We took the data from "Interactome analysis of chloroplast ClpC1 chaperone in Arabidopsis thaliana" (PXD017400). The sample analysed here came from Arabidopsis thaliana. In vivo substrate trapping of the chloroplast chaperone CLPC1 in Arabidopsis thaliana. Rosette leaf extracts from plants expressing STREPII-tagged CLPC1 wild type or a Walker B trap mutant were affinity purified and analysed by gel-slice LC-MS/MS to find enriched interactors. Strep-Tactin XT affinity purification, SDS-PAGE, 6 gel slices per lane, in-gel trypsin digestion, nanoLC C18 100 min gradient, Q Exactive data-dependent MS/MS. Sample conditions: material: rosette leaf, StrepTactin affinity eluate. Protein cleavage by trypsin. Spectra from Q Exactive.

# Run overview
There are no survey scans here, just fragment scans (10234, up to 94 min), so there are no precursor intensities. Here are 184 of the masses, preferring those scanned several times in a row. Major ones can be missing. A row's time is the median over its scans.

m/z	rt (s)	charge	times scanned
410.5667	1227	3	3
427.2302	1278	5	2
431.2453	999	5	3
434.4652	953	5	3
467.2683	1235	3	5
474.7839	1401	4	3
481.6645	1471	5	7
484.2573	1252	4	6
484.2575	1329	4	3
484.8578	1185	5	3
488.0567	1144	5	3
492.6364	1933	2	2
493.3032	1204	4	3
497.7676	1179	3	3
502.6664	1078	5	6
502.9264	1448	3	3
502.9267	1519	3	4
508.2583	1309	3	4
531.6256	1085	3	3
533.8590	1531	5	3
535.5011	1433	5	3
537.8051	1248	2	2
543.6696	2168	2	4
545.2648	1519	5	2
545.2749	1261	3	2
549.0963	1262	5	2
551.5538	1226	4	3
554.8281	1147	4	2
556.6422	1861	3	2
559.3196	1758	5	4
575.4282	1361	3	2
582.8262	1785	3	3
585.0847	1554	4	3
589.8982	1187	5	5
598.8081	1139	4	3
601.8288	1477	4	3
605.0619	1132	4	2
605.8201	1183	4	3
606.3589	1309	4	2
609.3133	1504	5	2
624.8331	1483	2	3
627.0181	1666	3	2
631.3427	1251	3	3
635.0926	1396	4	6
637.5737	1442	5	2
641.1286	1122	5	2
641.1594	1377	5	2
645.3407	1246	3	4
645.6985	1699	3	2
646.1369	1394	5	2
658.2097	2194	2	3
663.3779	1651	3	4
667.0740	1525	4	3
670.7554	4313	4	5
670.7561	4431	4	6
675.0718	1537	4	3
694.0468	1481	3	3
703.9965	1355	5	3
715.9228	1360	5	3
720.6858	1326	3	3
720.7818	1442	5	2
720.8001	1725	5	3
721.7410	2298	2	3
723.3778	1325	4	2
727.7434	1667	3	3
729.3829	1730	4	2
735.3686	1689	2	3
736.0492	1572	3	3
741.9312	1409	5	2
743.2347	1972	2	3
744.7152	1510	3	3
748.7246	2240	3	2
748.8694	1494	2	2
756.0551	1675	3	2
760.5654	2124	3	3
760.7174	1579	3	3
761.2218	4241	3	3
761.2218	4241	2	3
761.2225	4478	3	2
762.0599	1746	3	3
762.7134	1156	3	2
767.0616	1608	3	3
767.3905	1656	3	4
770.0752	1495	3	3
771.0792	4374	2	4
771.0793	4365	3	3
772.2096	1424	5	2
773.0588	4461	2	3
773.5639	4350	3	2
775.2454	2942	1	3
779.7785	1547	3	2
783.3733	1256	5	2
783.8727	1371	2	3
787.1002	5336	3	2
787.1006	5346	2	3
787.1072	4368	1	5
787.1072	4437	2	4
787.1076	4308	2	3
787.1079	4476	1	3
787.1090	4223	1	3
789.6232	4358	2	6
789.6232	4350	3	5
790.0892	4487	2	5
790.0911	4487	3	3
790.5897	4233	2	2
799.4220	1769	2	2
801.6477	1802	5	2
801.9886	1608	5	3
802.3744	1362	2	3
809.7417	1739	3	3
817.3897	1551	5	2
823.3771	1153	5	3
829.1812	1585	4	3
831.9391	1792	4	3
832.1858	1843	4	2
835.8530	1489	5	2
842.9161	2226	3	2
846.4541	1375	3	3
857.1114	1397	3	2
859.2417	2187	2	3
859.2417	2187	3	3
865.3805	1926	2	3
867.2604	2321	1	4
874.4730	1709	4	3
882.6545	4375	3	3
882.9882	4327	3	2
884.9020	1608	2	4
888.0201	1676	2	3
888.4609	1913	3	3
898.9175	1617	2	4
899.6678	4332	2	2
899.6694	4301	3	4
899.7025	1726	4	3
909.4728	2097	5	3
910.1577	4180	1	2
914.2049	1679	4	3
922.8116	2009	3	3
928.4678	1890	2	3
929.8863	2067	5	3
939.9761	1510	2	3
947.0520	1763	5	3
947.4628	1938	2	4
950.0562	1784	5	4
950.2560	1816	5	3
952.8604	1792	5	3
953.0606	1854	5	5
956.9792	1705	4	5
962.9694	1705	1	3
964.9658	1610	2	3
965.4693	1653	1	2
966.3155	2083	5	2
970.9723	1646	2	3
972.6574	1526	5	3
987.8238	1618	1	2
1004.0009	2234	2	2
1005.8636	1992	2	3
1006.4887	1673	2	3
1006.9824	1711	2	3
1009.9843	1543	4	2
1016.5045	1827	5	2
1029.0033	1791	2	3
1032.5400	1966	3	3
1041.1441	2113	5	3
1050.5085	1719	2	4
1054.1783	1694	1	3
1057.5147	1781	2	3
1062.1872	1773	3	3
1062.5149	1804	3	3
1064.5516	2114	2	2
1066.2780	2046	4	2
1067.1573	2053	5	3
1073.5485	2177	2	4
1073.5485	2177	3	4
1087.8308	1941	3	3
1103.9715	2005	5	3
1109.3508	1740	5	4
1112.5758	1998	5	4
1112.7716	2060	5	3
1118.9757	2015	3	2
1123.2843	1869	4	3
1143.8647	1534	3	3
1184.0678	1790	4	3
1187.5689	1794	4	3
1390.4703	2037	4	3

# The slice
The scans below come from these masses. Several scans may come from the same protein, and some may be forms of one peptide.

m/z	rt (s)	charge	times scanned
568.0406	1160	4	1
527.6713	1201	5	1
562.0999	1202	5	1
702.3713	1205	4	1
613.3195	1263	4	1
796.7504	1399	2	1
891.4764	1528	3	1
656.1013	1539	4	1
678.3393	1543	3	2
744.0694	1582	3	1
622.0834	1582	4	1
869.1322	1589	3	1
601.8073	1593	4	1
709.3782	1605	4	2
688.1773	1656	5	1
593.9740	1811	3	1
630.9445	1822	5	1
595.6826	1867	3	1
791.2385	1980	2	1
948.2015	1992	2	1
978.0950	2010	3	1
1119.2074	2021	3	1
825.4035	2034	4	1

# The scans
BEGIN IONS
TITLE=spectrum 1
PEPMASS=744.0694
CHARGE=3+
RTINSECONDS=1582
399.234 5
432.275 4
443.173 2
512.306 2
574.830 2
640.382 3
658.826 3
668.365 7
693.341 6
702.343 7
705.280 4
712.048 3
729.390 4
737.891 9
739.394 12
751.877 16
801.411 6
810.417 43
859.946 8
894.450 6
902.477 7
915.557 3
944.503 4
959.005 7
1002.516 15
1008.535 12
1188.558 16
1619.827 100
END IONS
Candidate: IIADVVPSEEFDKNAGIKSVV
Confidence in the match: 90%
Runners-up: none close
What each peak is: y4 at 432.28, y9 at 915.56, y15 at 1619.83, y15++ at 810.42, y16++ +V at 859.95, y19++ +ADV at 1002.52, b5 at 512.31, y15-H2O++ at 801.41, int. PSEE at 443.17

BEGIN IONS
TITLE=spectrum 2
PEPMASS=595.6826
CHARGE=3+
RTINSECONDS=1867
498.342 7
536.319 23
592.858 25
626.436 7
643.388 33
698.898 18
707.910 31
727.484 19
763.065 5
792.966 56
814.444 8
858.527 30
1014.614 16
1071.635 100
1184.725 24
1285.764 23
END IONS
Candidate: TLGIETVGGVMTKLIPR
Confidence in the match: 90%
Runners-up: none close
What each peak is: y4 at 498.34, y5 +K at 626.44, y6 +T at 727.48, y7 +M at 858.53, y9 +GV at 1014.61, y10 +G at 1071.64, y10++ at 536.32

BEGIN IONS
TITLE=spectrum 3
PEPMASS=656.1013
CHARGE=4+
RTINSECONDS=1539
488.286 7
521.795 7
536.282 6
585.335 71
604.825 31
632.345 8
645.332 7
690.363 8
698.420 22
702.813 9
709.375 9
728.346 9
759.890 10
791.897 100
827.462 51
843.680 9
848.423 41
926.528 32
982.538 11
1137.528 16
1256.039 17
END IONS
Candidate: GIM[+15.9949]KPRPVSPEMQDIVELPEIAR
Confidence in the match: 85%
Runners-up: none close
What each peak is: y4 at 488.29, y5 +P at 585.34, y6 +L at 698.42, y7 +E at 827.46, y8 +V at 926.53, b9 at 982.54, b11++ +PE at 604.83, b14++ +MQD at 791.90, b15++ +I at 848.42

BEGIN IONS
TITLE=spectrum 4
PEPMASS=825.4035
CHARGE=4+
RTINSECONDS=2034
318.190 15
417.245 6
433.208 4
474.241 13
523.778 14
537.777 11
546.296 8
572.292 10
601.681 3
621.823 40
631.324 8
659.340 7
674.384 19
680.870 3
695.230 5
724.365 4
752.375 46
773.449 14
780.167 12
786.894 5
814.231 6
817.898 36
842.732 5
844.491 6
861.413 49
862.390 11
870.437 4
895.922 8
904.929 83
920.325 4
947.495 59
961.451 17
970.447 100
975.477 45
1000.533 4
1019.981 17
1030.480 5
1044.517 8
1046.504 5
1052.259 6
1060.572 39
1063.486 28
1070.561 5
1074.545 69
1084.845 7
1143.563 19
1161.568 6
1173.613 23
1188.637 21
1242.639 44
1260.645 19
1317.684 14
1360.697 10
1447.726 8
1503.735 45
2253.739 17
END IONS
Candidate: LGFDEGKDIVVSVMSSMGEEQICAVKEVGGGK
Confidence in the match: 99%
Runners-up: none close
What each peak is: y5 at 417.25, y7 +KE at 674.38, y8 +V at 773.45, y9 +A at 844.49, y10 +C at 947.50, y11 +I at 1060.57, y12 +Q at 1188.64, y13 +E at 1317.68, y13++ at 659.34, y15 +GE at 1503.74, y15++ at 752.38, y16++ +M at 817.90, y17++ +S at 861.41, y18++ +S at 904.93, y19++ +M at 970.45, y20++ +V at 1019.98, y21++ +S at 1063.49, b4 at 433.21, b8 at 862.39, b9 +I at 975.48, b10 +V at 1074.55, b10++ at 537.78, b11 +V at 1173.61, b12 +S at 1260.65, b27+++ at 961.45, y18-H2O++ at 895.92, b12-H2O at 1242.64, b12-H2O++ at 621.82

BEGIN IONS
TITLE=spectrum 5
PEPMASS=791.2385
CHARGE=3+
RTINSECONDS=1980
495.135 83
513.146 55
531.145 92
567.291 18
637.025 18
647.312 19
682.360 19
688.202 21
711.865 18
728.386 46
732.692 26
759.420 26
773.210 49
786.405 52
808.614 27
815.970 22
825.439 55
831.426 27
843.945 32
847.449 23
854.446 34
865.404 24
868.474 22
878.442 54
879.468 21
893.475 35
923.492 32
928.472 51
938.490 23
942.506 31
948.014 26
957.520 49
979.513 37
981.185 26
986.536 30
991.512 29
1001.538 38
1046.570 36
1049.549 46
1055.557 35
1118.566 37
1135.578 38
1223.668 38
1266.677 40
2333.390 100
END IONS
Candidate: unassigned

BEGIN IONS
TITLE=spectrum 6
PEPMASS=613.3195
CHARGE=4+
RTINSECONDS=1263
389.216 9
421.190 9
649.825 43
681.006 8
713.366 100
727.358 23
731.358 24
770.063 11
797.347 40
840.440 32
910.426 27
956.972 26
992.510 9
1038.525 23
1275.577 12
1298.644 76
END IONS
Candidate: AAGIPKAC[+57.0215]GVNIPYKISTSTNC[+57.0215]K
Confidence in the match: 90%
Runners-up: none close
What each peak is: y3 +NC[+57.0215]K at 421.19, y7 at 797.35, y8 +I at 910.43, y9 +K at 1038.53, y11 +PY at 1298.64, y11++ at 649.83, y17++ at 956.97, y18+++ +K at 681.01, y19+++ +P at 713.37, y21+++ +GI at 770.06, int. PYK at 389.22

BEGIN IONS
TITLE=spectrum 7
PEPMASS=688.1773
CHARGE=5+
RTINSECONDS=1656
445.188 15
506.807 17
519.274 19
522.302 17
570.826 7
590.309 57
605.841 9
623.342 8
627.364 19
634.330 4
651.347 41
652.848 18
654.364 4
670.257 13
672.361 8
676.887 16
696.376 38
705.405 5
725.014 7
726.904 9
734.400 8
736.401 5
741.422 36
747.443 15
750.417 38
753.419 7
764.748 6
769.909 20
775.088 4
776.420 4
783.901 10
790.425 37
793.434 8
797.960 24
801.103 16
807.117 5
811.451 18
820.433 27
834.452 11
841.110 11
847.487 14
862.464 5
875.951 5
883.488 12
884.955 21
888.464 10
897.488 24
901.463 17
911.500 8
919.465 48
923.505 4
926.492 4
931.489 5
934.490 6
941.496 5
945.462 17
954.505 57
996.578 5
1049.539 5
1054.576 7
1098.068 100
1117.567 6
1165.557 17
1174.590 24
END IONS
Candidate: AKEVITNRDILVELLSKHTGNSVETVANVMR
Confidence in the match: 90%
Runners-up: none close
What each peak is: y4 at 519.27, y5 +A at 590.31, y7 +TV at 790.43, y8 +E at 919.47, b10++ at 570.83, b11++ +L at 627.36, b13++ +VE at 741.42, b14++ +L at 797.96, b22+++ at 807.12, y6-NH3 at 672.36, y8-H2O at 901.46

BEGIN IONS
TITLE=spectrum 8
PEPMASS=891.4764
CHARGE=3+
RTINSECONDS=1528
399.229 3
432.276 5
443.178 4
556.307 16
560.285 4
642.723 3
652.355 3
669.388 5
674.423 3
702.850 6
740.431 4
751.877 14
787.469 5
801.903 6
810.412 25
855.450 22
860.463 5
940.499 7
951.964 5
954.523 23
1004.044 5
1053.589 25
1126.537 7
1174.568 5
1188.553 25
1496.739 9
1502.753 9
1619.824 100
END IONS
Against scan 1, this peptide measures about 442.22 Da heavier. The peaks in common include scan 1's y4, y15 and y15++. Shifted by that mass: that scan's b5 to 954.52 (b9 here).
Candidate: GQEKIIADVVPSEEFDKNAGIKSVV
Confidence in the match: 90%
Runners-up: none close
What each peak is: y4 at 432.28, y8 at 787.47, y15 at 1619.82, y15++ at 810.41, b5 at 556.31, b6 +I at 669.39, b7 +A at 740.43, b8 +D at 855.45, b9 +V at 954.52, b10 +V at 1053.59, y15-NH3++ at 801.90, b6-NH3 at 652.36, int. PSEE at 443.18

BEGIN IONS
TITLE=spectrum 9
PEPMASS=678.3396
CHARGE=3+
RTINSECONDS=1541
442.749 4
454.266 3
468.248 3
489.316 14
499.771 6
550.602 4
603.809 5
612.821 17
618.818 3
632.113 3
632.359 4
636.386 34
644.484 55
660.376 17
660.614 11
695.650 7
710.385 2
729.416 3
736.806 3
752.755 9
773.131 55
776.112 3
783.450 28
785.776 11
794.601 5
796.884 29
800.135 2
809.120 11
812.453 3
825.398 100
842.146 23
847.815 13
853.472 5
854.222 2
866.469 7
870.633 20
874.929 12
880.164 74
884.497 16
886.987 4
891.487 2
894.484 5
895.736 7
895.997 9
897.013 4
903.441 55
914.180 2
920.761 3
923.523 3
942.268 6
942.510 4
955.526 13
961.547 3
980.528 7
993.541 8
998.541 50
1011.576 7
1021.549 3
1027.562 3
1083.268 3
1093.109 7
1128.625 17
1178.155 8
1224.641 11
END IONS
Candidate: GAVGVGPMQWDERVAAYAR
Confidence in the match: 90%
Runners-up: none close
What each peak is: y10++ at 618.82, y13++ +PMQ at 796.88, y14++ +G at 825.40, y15++ +V at 874.93, y16++ +G at 903.44

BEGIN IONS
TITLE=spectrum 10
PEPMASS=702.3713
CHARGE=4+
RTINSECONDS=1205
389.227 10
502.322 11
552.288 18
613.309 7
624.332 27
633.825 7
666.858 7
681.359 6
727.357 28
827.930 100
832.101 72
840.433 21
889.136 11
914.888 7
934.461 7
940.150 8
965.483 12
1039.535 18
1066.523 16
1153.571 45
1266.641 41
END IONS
Compared with scan 6, this peptide measures about 356.21 Da heavier. Shifted by that mass, divided by the ion's charge: scan 6's y7 to 1153.57 (y10 here), y8 to 1266.64 (y11 here), y11++ to 827.93 (y14++ here), y19+++ to 832.10 (y22+++ here).
Candidate: AAGIPKAC[+57.0215]GVNIPYKISTSTNC[+57.0215]KTVR
Confidence in the match: 90%
Runners-up: none close
What each peak is: y8 at 965.48, y9 +T at 1066.52, y10 +S at 1153.57, y11 +I at 1266.64, y11++ at 633.83, y14++ +PYK at 827.93, y14+++ at 552.29, y22+++ at 832.10, b11 at 1039.54, int. PKAC[+57.0215]GV at 613.31

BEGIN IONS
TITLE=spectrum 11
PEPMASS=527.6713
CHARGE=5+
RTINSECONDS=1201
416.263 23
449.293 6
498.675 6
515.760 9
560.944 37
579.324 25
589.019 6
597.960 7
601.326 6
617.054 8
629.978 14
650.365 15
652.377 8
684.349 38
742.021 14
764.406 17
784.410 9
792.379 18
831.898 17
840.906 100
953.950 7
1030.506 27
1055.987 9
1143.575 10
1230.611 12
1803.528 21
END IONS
Candidate: AVLKIGENEPSEHSIHENAYGLAR
Confidence in the match: 90%
Runners-up: none close
What each peak is: y4 at 416.26, y5 +Y at 579.32, y6 +A at 650.37, y7 +N at 764.41, y9 +HE at 1030.51, y9++ at 515.76, y10 +I at 1143.58, y11 +S at 1230.61, y12++ +H at 684.35, y14++ +SE at 792.38, y15++ +P at 840.91, y15+++ at 560.94, y15-H2O++ at 831.90, y17-NH3++ at 953.95

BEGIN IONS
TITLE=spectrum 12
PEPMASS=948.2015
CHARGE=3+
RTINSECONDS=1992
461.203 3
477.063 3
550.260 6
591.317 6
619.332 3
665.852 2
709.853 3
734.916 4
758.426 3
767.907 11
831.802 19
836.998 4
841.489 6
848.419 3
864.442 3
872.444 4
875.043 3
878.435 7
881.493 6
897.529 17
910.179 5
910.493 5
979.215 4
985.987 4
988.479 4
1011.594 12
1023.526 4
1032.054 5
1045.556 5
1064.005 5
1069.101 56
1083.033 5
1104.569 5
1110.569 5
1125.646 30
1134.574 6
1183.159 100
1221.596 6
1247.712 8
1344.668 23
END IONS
Candidate: LSFKDIDEVILVGGSTRIPAVQDLVR picked at isotope +2
Confidence in the match: 60%
Runners-up: none close
What each peak is: y8 at 897.53, y14++ at 734.92, y19++ at 1011.59, y20++ +D at 1069.10, y21++ +I at 1125.65, y22++ +D at 1183.16, y23+++ +K at 831.80, b5 at 591.32

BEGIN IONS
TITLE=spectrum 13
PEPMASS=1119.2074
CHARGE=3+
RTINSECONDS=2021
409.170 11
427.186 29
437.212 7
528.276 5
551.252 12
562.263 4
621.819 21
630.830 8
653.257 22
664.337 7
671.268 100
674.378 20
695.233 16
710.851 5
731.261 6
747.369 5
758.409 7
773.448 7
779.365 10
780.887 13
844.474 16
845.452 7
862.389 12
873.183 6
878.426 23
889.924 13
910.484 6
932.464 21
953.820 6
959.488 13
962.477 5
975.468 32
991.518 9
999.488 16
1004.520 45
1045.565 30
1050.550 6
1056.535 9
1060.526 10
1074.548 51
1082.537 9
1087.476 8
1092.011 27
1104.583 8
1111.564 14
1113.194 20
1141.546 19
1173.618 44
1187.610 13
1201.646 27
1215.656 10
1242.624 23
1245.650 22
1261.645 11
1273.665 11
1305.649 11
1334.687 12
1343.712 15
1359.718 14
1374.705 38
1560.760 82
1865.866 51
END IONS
Relative to scan 4, this peptide measures about 57.02 Da heavier. Recurring here: that scan's b8, b9, b10, b11, y7, y8 and y9. Shifted by that mass, divided by the ion's charge: scan 4's y10 to 1004.52, y12 to 1245.65, y13 to 1374.71, y15 to 1560.76, y15++ to 780.89.
Candidate: LGFDEGKDIVVSVMSSMGEEQIC[+57.0215]AVKEVGGGK
Confidence in the match: 99%
Runners-up: none close
What each peak is: y7 at 674.38, y8 +V at 773.45, y9 +A at 844.47, y10 +C[+57.0215] at 1004.52, y12 +QI at 1245.65, y13 +E at 1374.71, y15 +GE at 1560.76, y15++ at 780.89, y17++ +SM at 889.92, y18 +S at 1865.87, y21++ +SVM at 1092.01, y22++ +V at 1141.55, b7 at 747.37, b8 +D at 862.39, b9 +I at 975.47, b10 +V at 1074.55, b11 +V at 1173.62, b12++ +S at 630.83, b13 +V at 1359.72, y6-H2O at 528.28, b10-H2O at 1056.54, b12-H2O at 1242.62, b12-H2O++ at 621.82, precursor-H2O+++ at 1113.19

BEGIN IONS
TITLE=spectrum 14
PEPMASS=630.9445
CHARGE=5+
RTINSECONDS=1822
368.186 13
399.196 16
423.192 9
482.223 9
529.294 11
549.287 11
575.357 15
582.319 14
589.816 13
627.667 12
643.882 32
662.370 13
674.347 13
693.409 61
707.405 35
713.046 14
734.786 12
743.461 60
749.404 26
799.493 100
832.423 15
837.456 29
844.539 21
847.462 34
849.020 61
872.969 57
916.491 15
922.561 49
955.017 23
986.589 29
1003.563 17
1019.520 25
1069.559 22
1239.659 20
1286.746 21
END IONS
Candidate: NLASYTPSVDMGAFVIVVNAEKVAVSGKKR
Confidence in the match: 90%
Runners-up: none close
What each peak is: y5 at 575.36, y8 +VAV at 844.54, y12 at 1286.75, y12++ at 643.88, y13++ +V at 693.41, y15++ +IV at 799.49, y16++ +V at 849.02, y17++ +F at 922.56, y19++ +GA at 986.59, b4-H2O at 368.19

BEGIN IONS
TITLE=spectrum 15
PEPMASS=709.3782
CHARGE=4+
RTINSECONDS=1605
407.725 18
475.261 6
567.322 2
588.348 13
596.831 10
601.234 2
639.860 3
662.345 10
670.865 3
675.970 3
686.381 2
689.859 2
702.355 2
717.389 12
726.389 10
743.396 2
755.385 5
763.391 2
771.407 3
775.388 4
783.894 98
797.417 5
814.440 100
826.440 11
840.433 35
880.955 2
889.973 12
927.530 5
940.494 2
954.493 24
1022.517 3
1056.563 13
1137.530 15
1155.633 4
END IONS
Candidate: GIMKPRPVSPEMQDIVELPEIARTQ
Confidence in the match: 90%
Runners-up: none close
What each peak is: y4 at 475.26, y5 +I at 588.35, y6 +E at 717.39, y7 +P at 814.44, y7++ at 407.73, y8 +L at 927.53, y9 +E at 1056.56, y10 +V at 1155.63, b11++ at 596.83, b12++ +M at 662.35, b13++ +Q at 726.39, b14++ +D at 783.89, b15++ +I at 840.43, b16++ +V at 889.97, b17++ +E at 954.49, y7-NH3 at 797.42, b14-NH3++ at 775.39, b16-H2O++ at 880.96, int. PEIAR at 567.32

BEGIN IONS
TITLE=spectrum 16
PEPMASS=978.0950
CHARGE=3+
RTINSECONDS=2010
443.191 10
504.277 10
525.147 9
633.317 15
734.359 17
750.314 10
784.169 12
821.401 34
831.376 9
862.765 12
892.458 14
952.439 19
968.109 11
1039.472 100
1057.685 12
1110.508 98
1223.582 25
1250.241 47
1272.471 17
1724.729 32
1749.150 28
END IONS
Candidate: [+42.0106]-ATPMVEDTSSFEEDQLASMSTEDITR
Confidence in the match: 90%
Runners-up: none close
What each peak is: y4 at 504.28, y5 +E at 633.32, y6 +T at 734.36, y7 +S at 821.40, y8 +M at 952.44, y9 +S at 1039.47, y10 +A at 1110.51, y11 +L at 1223.58, b4 at 443.19

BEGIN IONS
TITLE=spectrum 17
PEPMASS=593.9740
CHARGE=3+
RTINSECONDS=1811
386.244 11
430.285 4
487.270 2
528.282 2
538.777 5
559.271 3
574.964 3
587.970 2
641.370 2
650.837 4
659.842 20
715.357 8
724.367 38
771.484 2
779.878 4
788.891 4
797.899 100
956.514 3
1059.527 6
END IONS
Candidate: GKFEELCSDLLDRVR
Confidence in the match: 99%
Runners-up: none close
What each peak is: y3 +RVR at 430.29, y6 +LLD at 771.48, y6++ at 386.24, y8++ +SD at 487.27, y9++ +C at 538.78, y11++ +EL at 659.84, y12++ +E at 724.37, y13++ +F at 797.90, y14+++ +K at 574.96, y4-NH3 at 528.28, y5-NH3 at 641.37, y8-NH3 at 956.51, y9-NH3 at 1059.53, y11-H2O++ at 650.84, y12-H2O++ at 715.36, y13-H2O++ at 788.89, precursor-H2O+++ at 587.97

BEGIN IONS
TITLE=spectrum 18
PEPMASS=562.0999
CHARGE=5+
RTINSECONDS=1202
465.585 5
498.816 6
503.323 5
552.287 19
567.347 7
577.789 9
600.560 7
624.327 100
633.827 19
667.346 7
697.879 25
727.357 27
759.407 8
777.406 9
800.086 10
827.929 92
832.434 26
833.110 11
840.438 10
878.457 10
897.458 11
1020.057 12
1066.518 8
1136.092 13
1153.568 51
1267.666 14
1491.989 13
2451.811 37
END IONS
The same neutral mass as scan 10, in a different charge state and at about the same time. Shared peaks include that scan's y9, y10, y11++, y14++ and y14+++.
Candidate: AAGIPKAC[+57.0215]GVNIPYKISTSTNC[+57.0215]KTVR
Confidence in the match: 90%
Runners-up: none close
What each peak is: y4 at 503.32, y6 +NC[+57.0215] at 777.41, y7 +T at 878.46, y9 +TS at 1066.52, y10 +S at 1153.57, y11++ +I at 633.83, y12++ +K at 697.88, y12+++ at 465.59, y14++ +PY at 827.93, y14+++ at 552.29, y6-H2O at 759.41

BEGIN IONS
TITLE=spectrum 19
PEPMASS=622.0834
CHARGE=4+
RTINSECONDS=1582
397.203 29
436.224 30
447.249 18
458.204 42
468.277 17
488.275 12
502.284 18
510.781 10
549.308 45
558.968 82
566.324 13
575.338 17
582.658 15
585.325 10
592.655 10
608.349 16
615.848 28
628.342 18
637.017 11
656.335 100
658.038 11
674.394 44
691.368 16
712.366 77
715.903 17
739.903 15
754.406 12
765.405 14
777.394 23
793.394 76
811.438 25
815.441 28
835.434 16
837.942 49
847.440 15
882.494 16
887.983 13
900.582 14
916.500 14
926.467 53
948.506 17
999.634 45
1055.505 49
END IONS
Candidate: RGEDVVHPLKVSLEDVYLGTMK
Confidence in the match: 99%
Runners-up: none close
What each peak is: y4 at 436.22, y5 +L at 549.31, y6 +Y at 712.37, y7 +V at 811.44, y8 +D at 926.47, y9 +E at 1055.51, b4 at 458.20, b6 +VV at 656.34, b7 +H at 793.39, b7++ at 397.20, b10++ +PLK at 566.32, b11++ +V at 615.85, b13++ +SL at 715.90, b15++ +ED at 837.94, b15+++ at 558.97, a6 at 628.34, a7 at 765.41

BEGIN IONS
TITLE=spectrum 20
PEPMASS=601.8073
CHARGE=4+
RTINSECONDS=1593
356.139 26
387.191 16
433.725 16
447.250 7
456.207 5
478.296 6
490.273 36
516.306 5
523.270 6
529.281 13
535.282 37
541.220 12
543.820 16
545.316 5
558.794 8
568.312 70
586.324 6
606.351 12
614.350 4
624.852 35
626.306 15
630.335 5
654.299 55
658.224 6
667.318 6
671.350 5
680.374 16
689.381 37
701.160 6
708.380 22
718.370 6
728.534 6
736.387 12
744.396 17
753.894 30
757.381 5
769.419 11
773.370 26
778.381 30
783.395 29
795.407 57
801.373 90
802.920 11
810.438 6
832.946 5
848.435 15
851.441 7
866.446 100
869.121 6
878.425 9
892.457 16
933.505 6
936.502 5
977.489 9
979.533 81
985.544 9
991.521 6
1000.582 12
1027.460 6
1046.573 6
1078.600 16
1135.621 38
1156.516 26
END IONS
Candidate: MTNHGLFPEELGVLASYRGQGK
Confidence in the match: 99%
Runners-up: none close
What each peak is: y5 at 545.32, y6 +Y at 708.38, y7 +S at 795.41, y8 +A at 866.45, y8++ at 433.73, y9 +L at 979.53, y9++ at 490.27, y10 +V at 1078.60, y11 +G at 1135.62, y11++ at 568.31, y12++ +L at 624.85, y13++ +E at 689.38, y14++ +E at 753.89, y15+++ +P at 535.28, b5 at 541.22, b6 +L at 654.30, b7 +F at 801.37, b9 +PE at 1027.46, b10 +E at 1156.52, y7-NH3 at 778.38, y8-H2O at 848.44, y13-H2O++ at 680.37, b11-H2O++ at 626.31, a7 at 773.37

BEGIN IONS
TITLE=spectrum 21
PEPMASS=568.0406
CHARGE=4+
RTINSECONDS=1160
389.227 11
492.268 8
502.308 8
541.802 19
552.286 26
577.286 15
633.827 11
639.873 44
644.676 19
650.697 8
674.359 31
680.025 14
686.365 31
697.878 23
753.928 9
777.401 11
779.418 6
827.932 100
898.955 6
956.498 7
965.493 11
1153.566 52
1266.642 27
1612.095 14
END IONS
Relative to scan 10, this peptide measures about 537.32 Da lighter. Shared peaks include scan 10's y8, y10, y11, y11++, y14++ and y14+++.
Candidate: AC[+57.0215]GVNIPYKISTSTNC[+57.0215]KTVR
Confidence in the match: 90%
Runners-up: none close
What each peak is: y6 at 777.40, y8 +ST at 965.49, y10 +ST at 1153.57, y10++ at 577.29, y11 +I at 1266.64, y11++ at 633.83, y12++ +K at 697.88, y13++ +Y at 779.42, y14++ +P at 827.93, y14+++ at 552.29, y18+++ at 680.03

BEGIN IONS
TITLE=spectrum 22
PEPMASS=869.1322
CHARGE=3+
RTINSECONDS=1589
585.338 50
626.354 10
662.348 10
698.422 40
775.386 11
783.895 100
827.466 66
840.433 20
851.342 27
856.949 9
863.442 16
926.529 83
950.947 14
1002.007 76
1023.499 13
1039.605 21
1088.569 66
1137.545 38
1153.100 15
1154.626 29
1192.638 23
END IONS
Compared with scan 3, this peptide measures about 16.00 Da lighter. Recurring here: scan 3's y5, y6, y7 and y8. Shifted by that mass, divided by the ion's charge: scan 3's b14++ to 783.90, b15++ to 840.43.
Candidate: GIMKPRPVSPEMQDIVELPEIAR
Confidence in the match: 90%
Runners-up: none close
What each peak is: y5 at 585.34, y6 +L at 698.42, y7 +E at 827.47, y8 +V at 926.53, y9 +I at 1039.61, y10 +D at 1154.63, y19++ at 1088.57, b11 at 1192.64, b12++ +M at 662.35, b14++ +QD at 783.90, b15++ +I at 840.43, b14-NH3++ at 775.39, b18-H2O++ at 1002.01, precursor-NH3+++ at 863.44

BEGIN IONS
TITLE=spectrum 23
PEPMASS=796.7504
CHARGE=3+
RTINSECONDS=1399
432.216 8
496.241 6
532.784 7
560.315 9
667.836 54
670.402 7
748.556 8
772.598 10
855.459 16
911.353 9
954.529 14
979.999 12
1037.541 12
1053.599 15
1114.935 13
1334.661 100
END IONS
Candidate: GQEKIIADVVPSEEFDKNAGIK picked at isotope +1
Confidence in the match: 60%
Runners-up: none close
What each peak is: y12 at 1334.66, y12++ at 667.84, b8 at 855.46, b9 +V at 954.53, b10 +V at 1053.60

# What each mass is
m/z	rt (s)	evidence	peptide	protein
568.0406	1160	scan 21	AC[+57.0215]GVNIPYKISTSTNC[+57.0215]KTVR	LTP1
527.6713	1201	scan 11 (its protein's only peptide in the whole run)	AVLKIGENEPSEHSIHENAYGLAR	FBA8 (rests on one peptide)
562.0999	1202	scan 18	AAGIPKAC[+57.0215]GVNIPYKISTSTNC[+57.0215]KTVR	LTP1
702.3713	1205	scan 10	AAGIPKAC[+57.0215]GVNIPYKISTSTNC[+57.0215]KTVR	LTP1
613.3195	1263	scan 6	AAGIPKAC[+57.0215]GVNIPYKISTSTNC[+57.0215]K	LTP1
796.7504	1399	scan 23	GQEKIIADVVPSEEFDKNAGIK picked at isotope +1 (uncertain)	CLPR3, if the peptide is right
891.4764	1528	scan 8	GQEKIIADVVPSEEFDKNAGIKSVV	CLPR3
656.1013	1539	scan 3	GIM[+15.9949]KPRPVSPEMQDIVELPEIAR	DM2 domain-containing protein (A0A5S9WY68)
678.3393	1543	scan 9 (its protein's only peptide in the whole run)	GAVGVGPMQWDERVAAYAR	At2g14610 (rests on one peptide)
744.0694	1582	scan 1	IIADVVPSEEFDKNAGIKSVV	CLPR3
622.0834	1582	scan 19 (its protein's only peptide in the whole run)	RGEDVVHPLKVSLEDVYLGTMK	ATJ3 (rests on one peptide)
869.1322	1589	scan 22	GIMKPRPVSPEMQDIVELPEIAR	DM2 domain-containing protein (A0A5S9WY68)
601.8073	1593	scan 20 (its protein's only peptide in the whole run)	MTNHGLFPEELGVLASYRGQGK	EX2 (rests on one peptide)
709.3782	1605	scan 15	GIMKPRPVSPEMQDIVELPEIARTQ	DM2 domain-containing protein (A0A5S9WY68)
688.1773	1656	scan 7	AKEVITNRDILVELLSKHTGNSVETVANVMR	CLPR3
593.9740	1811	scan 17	GKFEELCSDLLDRVR	HSP70-7
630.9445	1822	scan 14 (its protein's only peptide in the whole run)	NLASYTPSVDMGAFVIVVNAEKVAVSGKKR	RPL13 (rests on one peptide)
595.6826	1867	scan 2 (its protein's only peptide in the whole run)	TLGIETVGGVMTKLIPR	BIP1 (or a close relative) (rests on one peptide)
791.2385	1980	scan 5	not assigned	-
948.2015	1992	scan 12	LSFKDIDEVILVGGSTRIPAVQDLVR picked at isotope +2 (uncertain)	HSP70-7, if the peptide is right
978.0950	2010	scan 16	[+42.0106]-ATPMVEDTSSFEEDQLASMSTEDITR	RPT5A
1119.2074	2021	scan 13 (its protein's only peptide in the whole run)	LGFDEGKDIVVSVMSSMGEEQIC[+57.0215]AVKEVGGGK	ELF5A-2 (rests on one peptide)
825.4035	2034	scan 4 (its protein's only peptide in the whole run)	LGFDEGKDIVVSVMSSMGEEQICAVKEVGGGK	ELF5A-2 (rests on one peptide)

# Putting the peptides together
- Scans 1, 7 and 8: 3 peptides of ATP-dependent Clp protease proteolytic subunit-related protein 3, chloroplastic (CLPR3, Q8L770). These scans cover residues 253-283 and 306-330 of its 330 residues. Scan 23 may belong here too.
- Scans 3, 15 and 22: 2 peptides of DM2 domain-containing protein (At2g14880, A0A5S9WY68). These scans cover residues 64-88 of its 141 residues.
- Scans 6, 10, 18 and 21: 3 peptides of Non-specific lipid-transfer protein 1 (LTP1, Q42589). These scans cover residues 93-118 of its 118 residues.